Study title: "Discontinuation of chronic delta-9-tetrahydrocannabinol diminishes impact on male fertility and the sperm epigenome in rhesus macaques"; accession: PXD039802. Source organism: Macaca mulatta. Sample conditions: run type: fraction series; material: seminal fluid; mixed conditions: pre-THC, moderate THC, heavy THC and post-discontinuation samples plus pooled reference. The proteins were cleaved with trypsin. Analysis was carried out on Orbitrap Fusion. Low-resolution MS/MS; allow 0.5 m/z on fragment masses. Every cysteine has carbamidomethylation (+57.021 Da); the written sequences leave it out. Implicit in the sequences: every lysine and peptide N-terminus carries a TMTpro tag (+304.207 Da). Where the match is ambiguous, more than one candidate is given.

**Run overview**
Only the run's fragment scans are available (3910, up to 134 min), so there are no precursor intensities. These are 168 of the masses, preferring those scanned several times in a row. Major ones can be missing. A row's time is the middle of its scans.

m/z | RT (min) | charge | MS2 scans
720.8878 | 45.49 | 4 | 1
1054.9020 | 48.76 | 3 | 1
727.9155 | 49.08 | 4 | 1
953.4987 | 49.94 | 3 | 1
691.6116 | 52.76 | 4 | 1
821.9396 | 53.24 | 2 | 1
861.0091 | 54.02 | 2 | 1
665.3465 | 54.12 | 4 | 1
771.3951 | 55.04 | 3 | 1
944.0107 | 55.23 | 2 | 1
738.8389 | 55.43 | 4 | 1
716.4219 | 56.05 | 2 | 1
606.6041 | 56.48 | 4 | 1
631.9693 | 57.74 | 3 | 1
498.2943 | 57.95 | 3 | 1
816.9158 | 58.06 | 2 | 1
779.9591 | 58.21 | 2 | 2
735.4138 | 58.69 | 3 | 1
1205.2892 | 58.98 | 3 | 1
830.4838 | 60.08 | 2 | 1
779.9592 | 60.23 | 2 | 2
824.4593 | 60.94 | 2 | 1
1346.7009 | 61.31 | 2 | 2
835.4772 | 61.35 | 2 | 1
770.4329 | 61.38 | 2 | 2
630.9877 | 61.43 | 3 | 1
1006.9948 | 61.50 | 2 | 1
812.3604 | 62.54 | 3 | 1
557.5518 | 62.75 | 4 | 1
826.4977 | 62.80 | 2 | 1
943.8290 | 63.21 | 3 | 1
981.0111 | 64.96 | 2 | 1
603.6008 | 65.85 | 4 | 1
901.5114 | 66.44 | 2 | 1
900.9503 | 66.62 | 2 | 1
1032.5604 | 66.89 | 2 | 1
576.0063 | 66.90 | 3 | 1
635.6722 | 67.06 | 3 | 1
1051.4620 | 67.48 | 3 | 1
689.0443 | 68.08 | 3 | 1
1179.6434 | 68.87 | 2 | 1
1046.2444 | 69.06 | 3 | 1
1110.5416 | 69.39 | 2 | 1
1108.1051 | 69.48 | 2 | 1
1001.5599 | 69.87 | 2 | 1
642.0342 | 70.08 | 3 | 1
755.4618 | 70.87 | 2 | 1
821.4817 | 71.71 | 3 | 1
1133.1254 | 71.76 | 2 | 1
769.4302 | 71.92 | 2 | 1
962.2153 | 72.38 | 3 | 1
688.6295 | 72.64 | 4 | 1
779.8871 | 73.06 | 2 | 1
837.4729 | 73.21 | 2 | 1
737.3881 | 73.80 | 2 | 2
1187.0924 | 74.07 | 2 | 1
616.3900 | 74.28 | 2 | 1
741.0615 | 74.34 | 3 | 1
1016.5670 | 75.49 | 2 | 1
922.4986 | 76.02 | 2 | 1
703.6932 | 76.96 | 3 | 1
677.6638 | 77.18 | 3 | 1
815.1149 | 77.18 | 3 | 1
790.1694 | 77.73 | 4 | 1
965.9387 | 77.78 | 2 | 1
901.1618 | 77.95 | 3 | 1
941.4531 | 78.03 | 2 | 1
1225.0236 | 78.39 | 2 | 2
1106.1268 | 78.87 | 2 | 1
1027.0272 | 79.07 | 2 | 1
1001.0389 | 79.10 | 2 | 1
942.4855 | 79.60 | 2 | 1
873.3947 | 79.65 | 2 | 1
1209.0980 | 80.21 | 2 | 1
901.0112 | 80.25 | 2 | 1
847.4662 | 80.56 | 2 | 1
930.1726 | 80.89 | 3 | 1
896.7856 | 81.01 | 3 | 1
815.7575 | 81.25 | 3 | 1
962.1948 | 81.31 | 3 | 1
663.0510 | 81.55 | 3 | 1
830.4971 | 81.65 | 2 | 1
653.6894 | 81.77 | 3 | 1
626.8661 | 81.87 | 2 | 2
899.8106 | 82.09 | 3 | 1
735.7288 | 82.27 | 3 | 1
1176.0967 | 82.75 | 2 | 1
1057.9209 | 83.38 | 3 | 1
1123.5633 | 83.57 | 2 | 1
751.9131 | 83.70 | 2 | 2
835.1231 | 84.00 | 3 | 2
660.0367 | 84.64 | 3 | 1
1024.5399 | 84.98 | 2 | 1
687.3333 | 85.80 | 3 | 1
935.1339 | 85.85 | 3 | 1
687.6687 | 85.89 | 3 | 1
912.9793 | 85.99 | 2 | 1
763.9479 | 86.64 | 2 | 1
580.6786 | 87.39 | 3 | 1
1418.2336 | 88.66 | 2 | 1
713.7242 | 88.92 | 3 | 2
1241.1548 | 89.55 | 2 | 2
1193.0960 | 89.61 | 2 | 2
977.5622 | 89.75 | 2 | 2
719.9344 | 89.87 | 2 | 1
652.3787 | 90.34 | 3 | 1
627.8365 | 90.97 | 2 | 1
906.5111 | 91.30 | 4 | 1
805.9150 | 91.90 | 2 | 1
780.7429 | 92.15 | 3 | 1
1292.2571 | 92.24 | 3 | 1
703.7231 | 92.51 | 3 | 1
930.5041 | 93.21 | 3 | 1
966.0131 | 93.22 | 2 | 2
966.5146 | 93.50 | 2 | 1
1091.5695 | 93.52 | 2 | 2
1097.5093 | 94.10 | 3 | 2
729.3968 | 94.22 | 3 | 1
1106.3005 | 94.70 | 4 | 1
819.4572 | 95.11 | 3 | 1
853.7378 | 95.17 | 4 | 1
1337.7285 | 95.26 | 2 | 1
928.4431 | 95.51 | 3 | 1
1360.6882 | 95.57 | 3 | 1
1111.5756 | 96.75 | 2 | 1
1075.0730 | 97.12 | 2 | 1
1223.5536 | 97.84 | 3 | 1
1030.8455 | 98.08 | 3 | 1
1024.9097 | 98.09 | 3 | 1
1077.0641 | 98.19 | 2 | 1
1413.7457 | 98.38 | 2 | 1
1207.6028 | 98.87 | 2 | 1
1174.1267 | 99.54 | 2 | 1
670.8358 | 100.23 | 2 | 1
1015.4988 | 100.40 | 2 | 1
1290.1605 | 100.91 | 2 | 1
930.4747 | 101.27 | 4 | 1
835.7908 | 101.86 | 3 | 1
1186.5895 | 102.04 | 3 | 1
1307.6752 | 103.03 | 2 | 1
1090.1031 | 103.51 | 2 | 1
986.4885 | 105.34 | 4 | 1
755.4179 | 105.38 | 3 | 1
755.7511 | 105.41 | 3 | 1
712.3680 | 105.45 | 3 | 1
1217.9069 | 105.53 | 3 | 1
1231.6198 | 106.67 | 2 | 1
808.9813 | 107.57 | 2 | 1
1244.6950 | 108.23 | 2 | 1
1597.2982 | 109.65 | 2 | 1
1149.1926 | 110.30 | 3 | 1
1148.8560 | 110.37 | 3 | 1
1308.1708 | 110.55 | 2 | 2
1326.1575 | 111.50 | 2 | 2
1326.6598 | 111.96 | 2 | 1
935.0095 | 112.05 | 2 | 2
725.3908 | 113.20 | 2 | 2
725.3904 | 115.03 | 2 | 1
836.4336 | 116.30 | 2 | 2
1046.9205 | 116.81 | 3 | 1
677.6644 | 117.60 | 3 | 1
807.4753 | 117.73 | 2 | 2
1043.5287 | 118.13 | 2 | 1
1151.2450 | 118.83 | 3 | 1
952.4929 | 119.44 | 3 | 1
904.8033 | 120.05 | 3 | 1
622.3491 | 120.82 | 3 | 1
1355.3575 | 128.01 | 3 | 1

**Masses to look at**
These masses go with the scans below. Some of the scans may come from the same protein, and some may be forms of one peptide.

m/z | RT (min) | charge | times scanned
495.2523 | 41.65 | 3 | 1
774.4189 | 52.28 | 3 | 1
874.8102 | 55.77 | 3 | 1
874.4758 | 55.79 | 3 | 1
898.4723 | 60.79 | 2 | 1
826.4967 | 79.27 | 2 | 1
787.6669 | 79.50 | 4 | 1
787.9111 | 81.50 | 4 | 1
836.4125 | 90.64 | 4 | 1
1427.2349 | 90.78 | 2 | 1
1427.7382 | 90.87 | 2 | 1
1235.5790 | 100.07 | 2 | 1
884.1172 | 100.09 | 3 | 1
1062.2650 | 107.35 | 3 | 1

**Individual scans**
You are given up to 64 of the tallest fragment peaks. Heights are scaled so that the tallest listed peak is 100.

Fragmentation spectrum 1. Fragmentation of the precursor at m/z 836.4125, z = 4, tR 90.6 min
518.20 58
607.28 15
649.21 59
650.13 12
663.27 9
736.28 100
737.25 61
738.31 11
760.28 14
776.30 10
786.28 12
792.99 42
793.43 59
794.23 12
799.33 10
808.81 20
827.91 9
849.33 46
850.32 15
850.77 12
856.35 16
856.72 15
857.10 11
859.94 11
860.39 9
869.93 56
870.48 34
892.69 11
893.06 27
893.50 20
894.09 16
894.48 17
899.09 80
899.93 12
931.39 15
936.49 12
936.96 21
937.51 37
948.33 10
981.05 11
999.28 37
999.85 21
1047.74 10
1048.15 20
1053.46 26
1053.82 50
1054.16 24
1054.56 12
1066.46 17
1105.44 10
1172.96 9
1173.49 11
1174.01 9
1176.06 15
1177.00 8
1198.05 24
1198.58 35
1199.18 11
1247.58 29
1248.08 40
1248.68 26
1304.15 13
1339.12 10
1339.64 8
Proposed peptide: ALYDAELSQMQTHISDTSVVLSMDNNR
How sure: good, 90%
Competing matches: none close
Source protein: Keratin, type II cytoskeletal 6A (KRT6A, P02538, Homo sapiens) (or a close relative), a common contaminant
Interpreted peaks: 518.20 -> y4; 649.21 -> y5 +M; 736.28 -> y6 +S; 849.33 -> y7 +L; 948.33 -> y8 +V; 776.30 -> y14++; 792.99 -> y21+++; 1198.58 -> b19++; 1248.08 -> b20++ +V; 1304.15 -> b21++ +L; 931.39 -> y8-NH3; 650.13 -> y5 iso1; 737.25 -> y6 iso1; 850.32 -> y7 iso1

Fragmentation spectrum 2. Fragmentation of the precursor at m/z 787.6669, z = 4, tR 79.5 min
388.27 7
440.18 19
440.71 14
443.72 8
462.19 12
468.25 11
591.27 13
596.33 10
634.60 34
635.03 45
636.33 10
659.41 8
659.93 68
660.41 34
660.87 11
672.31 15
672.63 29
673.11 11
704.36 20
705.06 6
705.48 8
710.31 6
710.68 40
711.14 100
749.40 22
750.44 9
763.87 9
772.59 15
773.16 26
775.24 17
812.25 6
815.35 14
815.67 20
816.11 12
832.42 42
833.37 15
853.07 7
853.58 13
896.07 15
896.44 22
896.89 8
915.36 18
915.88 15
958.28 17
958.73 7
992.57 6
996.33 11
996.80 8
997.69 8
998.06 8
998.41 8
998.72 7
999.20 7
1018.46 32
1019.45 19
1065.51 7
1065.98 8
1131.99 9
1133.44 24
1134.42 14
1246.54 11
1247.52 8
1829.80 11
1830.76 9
Proposed peptide: YPALHKPENQDIDWGALEGETR
How sure: firm, 99%
Competing matches: none close
Source protein: Lymphocyte cytosolic protein 1 (LCP1, F7HQU5)
Interpreted peaks: 462.19 -> y4; 591.27 -> y5 +E; 704.36 -> y6 +L; 775.24 -> y7 +A; 832.42 -> y8 +G; 1018.46 -> y9 +W; 1133.44 -> y10 +D; 1246.54 -> y11 +I; 1829.80 -> y16; 915.88 -> y16++; 1131.99 -> y17++ +K; 468.25 -> b1 +Y; 636.33 -> b3 +PA; 749.40 -> b4 +L; 443.72 -> b5++ +H; 659.93 -> b6++ +K; 773.16 -> b8++ +PE; 635.03 -> b11+++ +NQD; 1065.98 -> b13++ +ID; 711.14 -> b13+++; 815.67 -> b16+++ +WGA; 853.07 -> b17+++ +L; 896.44 -> b18+++ +E; 958.28 -> b20+++ +GE; 815.35 -> y8-NH3; 440.18 -> a1; 672.31 -> y12-H2O++ or b12+++; 750.44 -> b4 iso1; 833.37 -> y8 iso1; 1019.45 -> y9 iso1; 1134.42 -> y10 iso1; 1247.52 -> y11 iso1; 1830.76 -> y16 iso1

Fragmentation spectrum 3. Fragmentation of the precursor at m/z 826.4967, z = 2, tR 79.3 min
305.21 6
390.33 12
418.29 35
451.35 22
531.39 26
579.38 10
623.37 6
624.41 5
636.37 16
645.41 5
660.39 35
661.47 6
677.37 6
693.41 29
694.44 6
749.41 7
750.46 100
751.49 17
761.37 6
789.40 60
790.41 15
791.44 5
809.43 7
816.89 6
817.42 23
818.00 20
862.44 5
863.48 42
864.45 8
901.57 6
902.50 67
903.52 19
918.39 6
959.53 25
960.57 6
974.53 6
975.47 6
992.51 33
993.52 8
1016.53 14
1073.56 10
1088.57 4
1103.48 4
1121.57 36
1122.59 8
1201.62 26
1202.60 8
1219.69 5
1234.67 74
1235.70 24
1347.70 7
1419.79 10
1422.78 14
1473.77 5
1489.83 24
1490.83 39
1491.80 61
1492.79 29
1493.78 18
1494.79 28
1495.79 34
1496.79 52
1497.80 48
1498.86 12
Proposed peptide: ILEEIGGGQK
How sure: firm, 99%
Competing matches: none close
Source protein: Lymphocyte cytosolic protein 1 (LCP1, F7HQU5)
Interpreted peaks: 451.35 -> y1 +K; 579.38 -> y2 +Q; 636.37 -> y3 +G; 693.41 -> y4 +G; 750.46 -> y5 +G; 863.48 -> y6 +I; 992.51 -> y7 +E; 1121.57 -> y8 +E; 1234.67 -> y9 +L; 418.29 -> b1 +I; 531.39 -> b2 +L; 660.39 -> b3 +E; 789.40 -> b4 +E; 902.50 -> b5 +I; 959.53 -> b6 +G; 1016.53 -> b7 +G; 1073.56 -> b8 +G; 1201.62 -> b9 +Q; 974.53 -> y7-H2O; 975.47 -> y7-NH3; 1103.48 -> y8-H2O; 390.33 -> a1; 761.37 -> a4; 817.42 -> precursor-H2O++; 661.47 -> b3 iso1; 694.44 -> y4 iso1; 751.49 -> y5 iso1; 790.41 -> b4 iso1; 864.45 -> y6 iso1; 903.52 -> b5 iso1; 960.57 -> b6 iso1; 993.52 -> y7 iso1; 1122.59 -> y8 iso1; 1202.60 -> b9 iso1; 1235.70 -> y9 iso1

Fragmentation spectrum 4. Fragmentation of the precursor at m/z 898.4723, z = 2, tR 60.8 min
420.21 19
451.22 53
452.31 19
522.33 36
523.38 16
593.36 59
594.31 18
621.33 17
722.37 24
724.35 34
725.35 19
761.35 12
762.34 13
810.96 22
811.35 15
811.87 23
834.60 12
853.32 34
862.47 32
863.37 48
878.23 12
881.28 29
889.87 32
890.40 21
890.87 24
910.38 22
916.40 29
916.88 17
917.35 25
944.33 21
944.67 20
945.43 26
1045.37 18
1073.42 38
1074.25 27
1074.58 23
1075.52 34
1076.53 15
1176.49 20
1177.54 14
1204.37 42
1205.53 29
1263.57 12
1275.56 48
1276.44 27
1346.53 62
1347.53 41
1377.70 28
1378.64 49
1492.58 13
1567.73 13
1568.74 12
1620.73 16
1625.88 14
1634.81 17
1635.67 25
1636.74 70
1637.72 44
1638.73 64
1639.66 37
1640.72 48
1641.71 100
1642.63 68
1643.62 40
Proposed peptide: unknown

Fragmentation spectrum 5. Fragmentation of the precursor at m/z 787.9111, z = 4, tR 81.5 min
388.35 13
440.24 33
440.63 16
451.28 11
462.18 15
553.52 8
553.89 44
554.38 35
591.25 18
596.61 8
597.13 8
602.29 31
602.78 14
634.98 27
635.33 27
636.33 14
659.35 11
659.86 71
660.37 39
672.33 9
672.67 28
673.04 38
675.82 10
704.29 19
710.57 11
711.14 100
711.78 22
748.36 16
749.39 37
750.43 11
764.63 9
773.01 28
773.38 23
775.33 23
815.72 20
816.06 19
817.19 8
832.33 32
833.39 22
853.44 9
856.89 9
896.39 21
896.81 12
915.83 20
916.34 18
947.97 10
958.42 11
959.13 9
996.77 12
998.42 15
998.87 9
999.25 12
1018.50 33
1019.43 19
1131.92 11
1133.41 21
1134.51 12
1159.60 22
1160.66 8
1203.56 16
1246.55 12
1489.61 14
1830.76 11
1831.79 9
Compared with scan 2, this peptide measures about 0.98 Da heavier. Recurring here: that scan's y6, y7, y8, y9, y10, y11, y16++ and y17++.
Proposed peptide: YPALHKPEN[Deamidated]QDIDWGALEGETR
How sure: fair, 70%
Competing matches: YPALHKPENQ[Deamidated]DIDWGALEGETR - speculative, 25%
Localization is not certain.
Source protein: Lymphocyte cytosolic protein 1 (LCP1, F7HQU5)
Interpreted peaks (first sequence): 462.18 -> y4; 591.25 -> y5 +E; 704.29 -> y6 +L; 775.33 -> y7 +A; 388.35 -> y7++; 832.33 -> y8 +G; 1018.50 -> y9 +W; 1133.41 -> y10 +D; 1246.55 -> y11 +I; 1489.61 -> y13 +QD; 1830.76 -> y16 +PEN[Deamidated]; 915.83 -> y16++; 1131.92 -> y17++ +K; 749.39 -> b4; 659.86 -> b6++ +HK; 634.98 -> b11+++; 673.04 -> b12+++ +I; 711.14 -> b13+++ +D; 1159.60 -> b14++ +W; 815.72 -> b16+++ +GA; 853.44 -> b17+++ +L; 440.24 -> a1; 773.01 -> b8++ or b14+++; 750.43 -> b4 iso1; 833.39 -> y8 iso1; 1019.43 -> y9 iso1; 1134.51 -> y10 iso1; 1831.79 -> y16 iso1

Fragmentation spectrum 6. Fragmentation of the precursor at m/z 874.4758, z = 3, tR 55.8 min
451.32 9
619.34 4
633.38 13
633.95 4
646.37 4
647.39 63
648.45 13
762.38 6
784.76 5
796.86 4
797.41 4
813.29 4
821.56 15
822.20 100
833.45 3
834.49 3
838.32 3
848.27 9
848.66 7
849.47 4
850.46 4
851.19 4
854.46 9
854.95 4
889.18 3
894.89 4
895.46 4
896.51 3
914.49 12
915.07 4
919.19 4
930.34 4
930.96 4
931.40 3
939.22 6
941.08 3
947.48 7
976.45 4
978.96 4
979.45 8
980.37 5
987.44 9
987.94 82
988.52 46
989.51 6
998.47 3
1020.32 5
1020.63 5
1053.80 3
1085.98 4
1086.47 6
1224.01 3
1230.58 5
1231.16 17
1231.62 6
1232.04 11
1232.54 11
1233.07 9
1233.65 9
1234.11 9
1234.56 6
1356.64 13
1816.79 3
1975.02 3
Proposed peptide: NCYATPTEDKADPVK
How sure: firm, 99%
Competing matches: none close
Source protein: Pancreatic zymogen granule membrane protein GP-2 (EGK_12564, G7NPY1)
Interpreted peaks: 451.32 -> y1 +K; 647.39 -> y3 +PV; 762.38 -> y4 +D; 833.45 -> y5 +A; 633.38 -> y6++ +K; 854.46 -> y10++; 813.29 -> b4; 914.49 -> b5 +T; 1356.64 -> b9; 894.89 -> b10++ +K; 1975.02 -> b12 +AD; 987.94 -> b12++; 1085.98 -> b14++ +PV; 978.96 -> b12-H2O++; 648.45 -> y3 iso1

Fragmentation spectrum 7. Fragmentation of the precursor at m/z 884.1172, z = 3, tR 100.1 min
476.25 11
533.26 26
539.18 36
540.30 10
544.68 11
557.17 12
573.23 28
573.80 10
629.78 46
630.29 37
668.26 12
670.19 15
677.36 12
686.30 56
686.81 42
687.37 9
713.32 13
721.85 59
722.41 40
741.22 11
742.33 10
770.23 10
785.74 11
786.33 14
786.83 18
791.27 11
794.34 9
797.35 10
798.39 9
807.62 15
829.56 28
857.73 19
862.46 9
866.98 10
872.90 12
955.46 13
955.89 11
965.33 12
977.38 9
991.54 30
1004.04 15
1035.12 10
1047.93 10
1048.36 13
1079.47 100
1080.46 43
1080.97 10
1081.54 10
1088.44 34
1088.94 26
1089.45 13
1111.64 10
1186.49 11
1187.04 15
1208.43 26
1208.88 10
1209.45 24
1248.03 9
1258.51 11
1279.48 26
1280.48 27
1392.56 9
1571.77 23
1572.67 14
Proposed peptide: EVPTDGNAGLLAEPQIAMFCGR
How sure: good, 90%
Competing matches: none close
Source protein: Amyloid-beta A4 protein (EGK_13348, A0A8J8XRV9)
Interpreted peaks: 539.18 -> y4; 670.19 -> y5 +M; 741.22 -> y6 +A; 1079.47 -> y9 +PQI; 1208.43 -> y10 +E; 1279.48 -> y11 +A; 1392.56 -> y12 +L; 533.26 -> b2 +EV; 630.29 -> b3 +P; 1088.44 -> b8; 1258.51 -> b10 +GL; 629.78 -> b10++; 686.30 -> b11++ +L; 721.85 -> b12++ +A; 1571.77 -> b13 +E; 786.83 -> b13++; 955.46 -> b16++ +PQI; 965.33 -> y8-NH3; 677.36 -> b11-H2O++; 540.30 -> y4 iso1; 1080.46 -> y9 iso1; 1572.67 -> b13 iso1

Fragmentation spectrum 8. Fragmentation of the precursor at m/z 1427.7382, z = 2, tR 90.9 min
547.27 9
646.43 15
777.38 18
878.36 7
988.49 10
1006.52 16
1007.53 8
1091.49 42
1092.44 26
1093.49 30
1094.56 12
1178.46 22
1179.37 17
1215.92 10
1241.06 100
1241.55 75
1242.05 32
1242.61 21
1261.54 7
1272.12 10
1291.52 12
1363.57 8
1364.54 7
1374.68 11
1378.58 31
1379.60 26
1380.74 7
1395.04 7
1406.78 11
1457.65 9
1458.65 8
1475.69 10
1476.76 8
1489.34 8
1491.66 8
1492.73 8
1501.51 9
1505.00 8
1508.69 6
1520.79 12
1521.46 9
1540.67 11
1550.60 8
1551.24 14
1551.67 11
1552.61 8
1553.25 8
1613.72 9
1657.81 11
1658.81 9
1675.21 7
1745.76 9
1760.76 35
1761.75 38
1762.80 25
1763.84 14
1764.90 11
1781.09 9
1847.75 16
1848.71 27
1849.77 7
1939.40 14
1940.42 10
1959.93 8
Proposed peptide: EIVMTQSPATLSLSPGETATISCR as its M+1 isotope
How sure: tentative, 50%
Competing matches: EIVMTQSPATLSLSPGETATLSCR as its M+1 isotope - tentative, 50%
These differ only by I and L, which have the same mass.
Source protein: a variant or close relative of Ig-like domain-containing protein (LOC106993071, F7G0V7)
Interpreted peaks (first sequence): 1091.49 -> y10; 1178.46 -> y11 +S; 1291.52 -> y12 +L; 1378.58 -> y13 +S; 1491.66 -> y14 +L; 1760.76 -> y17 +PAT; 1847.75 -> y18 +S; 547.27 -> b2 +EI; 777.38 -> b4 +VM; 878.36 -> b5 +T; 1006.52 -> b6 +Q; 1093.49 -> b7 +S; 1261.54 -> b9 +PA; 1475.69 -> b11 +TL; 988.49 -> b6-H2O; 1457.65 -> b11-H2O; 1657.81 -> b13-H2O; 1745.76 -> b14-NH3; 646.43 -> b3 or y12++; 1007.53 -> b6 iso1; 1092.44 -> y10 iso1; 1094.56 -> b7 iso1; 1179.37 -> y11 iso1; 1379.60 -> y13 iso1; 1476.76 -> b11 iso1; 1492.73 -> y14 iso1; 1761.75 -> y17 iso1

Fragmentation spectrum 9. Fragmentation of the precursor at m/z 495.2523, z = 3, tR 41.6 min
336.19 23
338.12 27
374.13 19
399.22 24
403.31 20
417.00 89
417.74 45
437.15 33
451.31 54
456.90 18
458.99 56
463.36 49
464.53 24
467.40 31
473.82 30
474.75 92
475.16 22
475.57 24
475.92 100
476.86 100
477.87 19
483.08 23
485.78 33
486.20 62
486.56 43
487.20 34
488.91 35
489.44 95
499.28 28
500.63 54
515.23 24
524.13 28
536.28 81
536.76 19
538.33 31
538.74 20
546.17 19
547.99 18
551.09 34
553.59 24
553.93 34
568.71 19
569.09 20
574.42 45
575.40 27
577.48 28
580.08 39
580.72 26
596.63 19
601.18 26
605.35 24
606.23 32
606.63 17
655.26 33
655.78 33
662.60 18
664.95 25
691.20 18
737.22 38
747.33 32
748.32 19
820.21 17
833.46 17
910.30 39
Proposed peptide: ACPGGYHVYR
How sure: firm, 99%
Competing matches: none close
Source protein: Pancreatic zymogen granule membrane protein GP-2 (EGK_12564, G7NPY1)
Interpreted peaks: 338.12 -> y2 +YR; 437.15 -> y3 +V; 574.42 -> y4 +H; 737.22 -> y5 +Y; 474.75 -> y8++ +PGG; 536.28 -> b2 +AC; 747.33 -> b5 +PGG; 374.13 -> b5++; 910.30 -> b6 +Y; 524.13 -> b7++ +H; 655.78 -> b9++ +VY; 605.35 -> a3; 489.44 -> precursor-H2O+++; 748.32 -> b5 iso1

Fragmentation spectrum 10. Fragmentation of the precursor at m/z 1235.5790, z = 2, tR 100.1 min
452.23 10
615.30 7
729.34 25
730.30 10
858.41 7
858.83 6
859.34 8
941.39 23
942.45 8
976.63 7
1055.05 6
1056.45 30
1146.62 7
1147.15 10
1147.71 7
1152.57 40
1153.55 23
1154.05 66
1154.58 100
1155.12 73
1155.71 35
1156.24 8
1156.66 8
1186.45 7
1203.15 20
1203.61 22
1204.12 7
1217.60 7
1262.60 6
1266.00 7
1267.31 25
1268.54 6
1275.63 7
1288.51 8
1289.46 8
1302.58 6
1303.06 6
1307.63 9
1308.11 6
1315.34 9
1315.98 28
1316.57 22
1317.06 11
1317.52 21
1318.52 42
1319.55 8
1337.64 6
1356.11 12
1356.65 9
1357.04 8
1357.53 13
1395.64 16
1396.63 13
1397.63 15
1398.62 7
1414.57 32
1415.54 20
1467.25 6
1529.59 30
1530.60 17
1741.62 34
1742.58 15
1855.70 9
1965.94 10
Proposed peptide: FYNPDDFDSFQTAISENR
How sure: good, 90%
Competing matches: none close
Source protein: Receptor-type tyrosine-protein phosphatase gamma (PTPRG, F7EHH7)
Interpreted peaks: 1152.57 -> y10; 1414.57 -> y12 +FD; 1529.59 -> y13 +D; 1741.62 -> y15 +PD; 1855.70 -> y16 +N; 452.23 -> b1 +F; 615.30 -> b2 +Y; 729.34 -> b3 +N; 941.39 -> b5 +PD; 1056.45 -> b6 +D; 1203.61 -> b7 +F; 1318.52 -> b8 +D; 1965.94 -> b14; 1397.63 -> y12-NH3; 1186.45 -> b7-NH3; 730.30 -> b3 iso1; 942.45 -> b5 iso1; 1153.55 -> y10 iso1; 1319.55 -> b8 iso1; 1398.62 -> y12-NH3 iso1; 1415.54 -> y12 iso1; 1530.60 -> y13 iso1; 1742.58 -> y15 iso1

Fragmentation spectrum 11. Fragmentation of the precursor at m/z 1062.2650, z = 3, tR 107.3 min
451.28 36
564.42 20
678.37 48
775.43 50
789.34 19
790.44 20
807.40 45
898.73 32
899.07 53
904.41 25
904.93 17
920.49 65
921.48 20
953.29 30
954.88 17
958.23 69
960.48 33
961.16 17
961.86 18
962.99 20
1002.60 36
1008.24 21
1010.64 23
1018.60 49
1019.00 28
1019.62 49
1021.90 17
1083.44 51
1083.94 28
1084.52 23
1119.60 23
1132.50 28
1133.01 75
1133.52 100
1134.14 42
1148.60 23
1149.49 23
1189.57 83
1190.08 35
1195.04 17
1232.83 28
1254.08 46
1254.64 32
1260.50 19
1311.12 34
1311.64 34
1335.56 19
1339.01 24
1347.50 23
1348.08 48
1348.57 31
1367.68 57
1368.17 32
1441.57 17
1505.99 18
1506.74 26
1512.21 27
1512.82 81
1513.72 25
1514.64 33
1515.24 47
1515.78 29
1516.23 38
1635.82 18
Proposed peptide: LNEELKVDEETQEVLENLK
How sure: firm, 99%
Competing matches: none close
Source protein: 45 kDa calcium-binding protein (SDF4, A0A5F7ZVE3)
Interpreted peaks: 451.28 -> y1 +K; 564.42 -> y2 +L; 678.37 -> y3 +N; 807.40 -> y4 +E; 920.49 -> y5 +L; 1019.62 -> y6 +V; 1148.60 -> y7 +E; 1506.74 -> y10 +ETQ; 1635.82 -> y11 +E; 775.43 -> b8++; 904.41 -> b10++ +EE; 954.88 -> b11++ +T; 1019.00 -> b12++ +Q; 1083.44 -> b13++ +E; 1133.52 -> b14++ +V; 1189.57 -> b15++ +L; 1254.08 -> b16++ +E; 1311.12 -> b17++ +N; 1367.68 -> b18++ +L; 789.34 -> y4-H2O; 790.44 -> b4 or y4-NH3; 921.48 -> y5 iso1

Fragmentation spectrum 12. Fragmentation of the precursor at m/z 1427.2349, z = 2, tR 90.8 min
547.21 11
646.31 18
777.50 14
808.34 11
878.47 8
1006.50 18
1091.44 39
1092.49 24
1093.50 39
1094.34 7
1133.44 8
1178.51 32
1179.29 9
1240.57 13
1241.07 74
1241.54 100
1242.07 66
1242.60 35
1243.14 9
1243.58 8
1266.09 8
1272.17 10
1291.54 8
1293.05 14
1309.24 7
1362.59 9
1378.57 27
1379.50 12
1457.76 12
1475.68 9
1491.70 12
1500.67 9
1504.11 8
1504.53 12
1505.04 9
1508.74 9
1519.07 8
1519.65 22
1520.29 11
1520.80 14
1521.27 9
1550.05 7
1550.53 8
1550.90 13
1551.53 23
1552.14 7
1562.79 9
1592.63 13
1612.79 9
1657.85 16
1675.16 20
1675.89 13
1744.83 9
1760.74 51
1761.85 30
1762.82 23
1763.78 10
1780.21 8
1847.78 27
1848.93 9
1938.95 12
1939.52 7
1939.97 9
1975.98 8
Proposed peptide: EIVMTQSPATLSLSPGETATISCR
How sure: tentative, 50%
Competing matches: EIVMTQSPATLSLSPGETATLSCR - tentative, 50%
These differ only by I and L, which have the same mass.
Source protein: a variant or close relative of Ig-like domain-containing protein (LOC106993071, F7G0V7)
Interpreted peaks (first sequence): 808.34 -> y7; 1091.44 -> y10 +PGE; 1178.51 -> y11 +S; 1291.54 -> y12 +L; 1378.57 -> y13 +S; 1491.70 -> y14 +L; 1592.63 -> y15 +T; 1760.74 -> y17 +PA; 1847.78 -> y18 +S; 1975.98 -> y19 +Q; 547.21 -> b2 +EI; 646.31 -> b3 +V; 777.50 -> b4 +M; 878.47 -> b5 +T; 1006.50 -> b6 +Q; 1093.50 -> b7 +S; 1362.59 -> b10 +PAT; 1475.68 -> b11 +L; 1562.79 -> b12 +S; 1675.89 -> b13 +L; 1457.76 -> b11-H2O; 1657.85 -> b13-H2O; 1744.83 -> b14-H2O; 1092.49 -> y10 iso1; 1094.34 -> b7 iso1; 1379.50 -> y13 iso1; 1761.85 -> y17 iso1; 1848.93 -> y18 iso1

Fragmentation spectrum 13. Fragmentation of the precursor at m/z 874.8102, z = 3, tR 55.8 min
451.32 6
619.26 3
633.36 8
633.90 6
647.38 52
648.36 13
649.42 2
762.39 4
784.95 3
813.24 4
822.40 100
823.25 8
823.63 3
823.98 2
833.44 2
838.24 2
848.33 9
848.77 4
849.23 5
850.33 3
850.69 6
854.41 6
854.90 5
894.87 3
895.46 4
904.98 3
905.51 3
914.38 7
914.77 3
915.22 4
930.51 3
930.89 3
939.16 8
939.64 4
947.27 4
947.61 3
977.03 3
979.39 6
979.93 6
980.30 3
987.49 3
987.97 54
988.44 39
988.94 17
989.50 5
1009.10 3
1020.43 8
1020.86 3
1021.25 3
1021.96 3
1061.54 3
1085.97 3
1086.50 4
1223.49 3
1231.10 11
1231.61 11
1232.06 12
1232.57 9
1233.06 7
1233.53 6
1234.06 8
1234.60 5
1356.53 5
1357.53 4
Proposed peptide: NCYATPTEDKADPVK as its M+1 isotope
How sure: firm, 99%
Competing matches: none close
Source protein: Pancreatic zymogen granule membrane protein GP-2 (EGK_12564, G7NPY1)
Interpreted peaks: 451.32 -> y1 +K; 647.38 -> y3 +PV; 762.39 -> y4 +D; 833.44 -> y5 +A; 633.36 -> y6++ +K; 854.41 -> y10++; 904.98 -> y11++ +T; 813.24 -> b4; 914.38 -> b5 +T; 1356.53 -> b9; 894.87 -> b10++ +K; 930.51 -> b11++ +A; 987.97 -> b12++ +D; 1085.97 -> b14++ +PV; 648.36 -> y3 iso1; 1357.53 -> b9 iso1

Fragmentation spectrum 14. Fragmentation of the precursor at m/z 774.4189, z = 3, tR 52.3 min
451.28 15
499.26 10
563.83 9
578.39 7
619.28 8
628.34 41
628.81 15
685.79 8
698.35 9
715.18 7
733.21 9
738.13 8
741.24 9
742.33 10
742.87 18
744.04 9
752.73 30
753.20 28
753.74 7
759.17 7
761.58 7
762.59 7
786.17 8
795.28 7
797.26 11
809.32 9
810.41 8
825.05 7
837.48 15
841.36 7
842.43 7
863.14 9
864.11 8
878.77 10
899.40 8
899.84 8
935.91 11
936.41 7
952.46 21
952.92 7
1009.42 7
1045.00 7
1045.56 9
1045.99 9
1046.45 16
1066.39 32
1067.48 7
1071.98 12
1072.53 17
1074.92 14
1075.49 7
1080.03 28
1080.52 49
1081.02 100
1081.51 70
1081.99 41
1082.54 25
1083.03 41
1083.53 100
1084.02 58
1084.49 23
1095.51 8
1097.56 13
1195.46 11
Proposed peptide: LCCVNDEENKK
How sure: firm, 99%
Competing matches: none close
Source protein: Beta-defensin (EGK_02552, A0A8J8XVF9)
Interpreted peaks: 451.28 -> y1 +K; 499.26 -> y3++ +NK; 563.83 -> y4++ +E; 628.34 -> y5++ +E; 685.79 -> y6++ +D; 742.87 -> y7++ +N; 952.46 -> y10++ +CCV; 578.39 -> b2 +LC; 738.13 -> b3 +C; 837.48 -> b4 +V; 1066.39 -> b6 +ND; 1195.46 -> b7 +E; 935.91 -> b10++ +ENK; 1067.48 -> b6 iso1

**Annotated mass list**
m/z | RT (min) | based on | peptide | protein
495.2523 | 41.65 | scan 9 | ACPGGYHVYR | Pancreatic zymogen granule membrane protein GP-2 (G7NPY1)
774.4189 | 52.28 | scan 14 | LCCVNDEENKK | Beta-defensin (A0A8J8XVF9)
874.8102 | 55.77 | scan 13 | NCYATPTEDKADPVK as its M+1 isotope | Pancreatic zymogen granule membrane protein GP-2 (G7NPY1)
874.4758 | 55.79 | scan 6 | NCYATPTEDKADPVK | Pancreatic zymogen granule membrane protein GP-2 (G7NPY1)
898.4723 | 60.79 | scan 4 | unknown | -
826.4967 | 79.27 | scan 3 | ILEEIGGGQK | LCP1
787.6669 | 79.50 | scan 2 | YPALHKPENQDIDWGALEGETR | LCP1
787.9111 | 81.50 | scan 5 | YPALHKPEN[Deamidated]QDIDWGALEGETR (site uncertain) | LCP1
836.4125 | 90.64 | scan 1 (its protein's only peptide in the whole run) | ALYDAELSQMQTHISDTSVVLSMDNNR | KRT6A of Homo sapiens (or a close relative), a contaminant (rests on one peptide)
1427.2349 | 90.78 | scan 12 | EIVMTQSPATLSLSPGETATISCR (I or L uncertain) | a variant or close relative of Ig-like domain-containing protein (F7G0V7)
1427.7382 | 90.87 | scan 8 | EIVMTQSPATLSLSPGETATISCR as its M+1 isotope (I or L uncertain) | a variant or close relative of Ig-like domain-containing protein (F7G0V7)
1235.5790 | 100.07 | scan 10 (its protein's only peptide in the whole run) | FYNPDDFDSFQTAISENR | PTPRG (rests on one peptide)
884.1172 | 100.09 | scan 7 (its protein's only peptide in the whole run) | EVPTDGNAGLLAEPQIAMFCGR | Amyloid-beta A4 protein (A0A8J8XRV9) (rests on one peptide)
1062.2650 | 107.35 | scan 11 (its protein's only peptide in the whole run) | LNEELKVDEETQEVLENLK | SDF4 (rests on one peptide)

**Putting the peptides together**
- Scans 2, 3 and 5: 2 peptides of Lymphocyte cytosolic protein 1 (LCP1, F7HQU5). These scans cover residues 383-404 and 515-524 of its 636 residues.
- Scans 6, 9 and 13: 2 peptides of Pancreatic zymogen granule membrane protein GP-2 (EGK_12564, G7NPY1). These scans cover residues 156-165 and 400-414 of its 537 residues.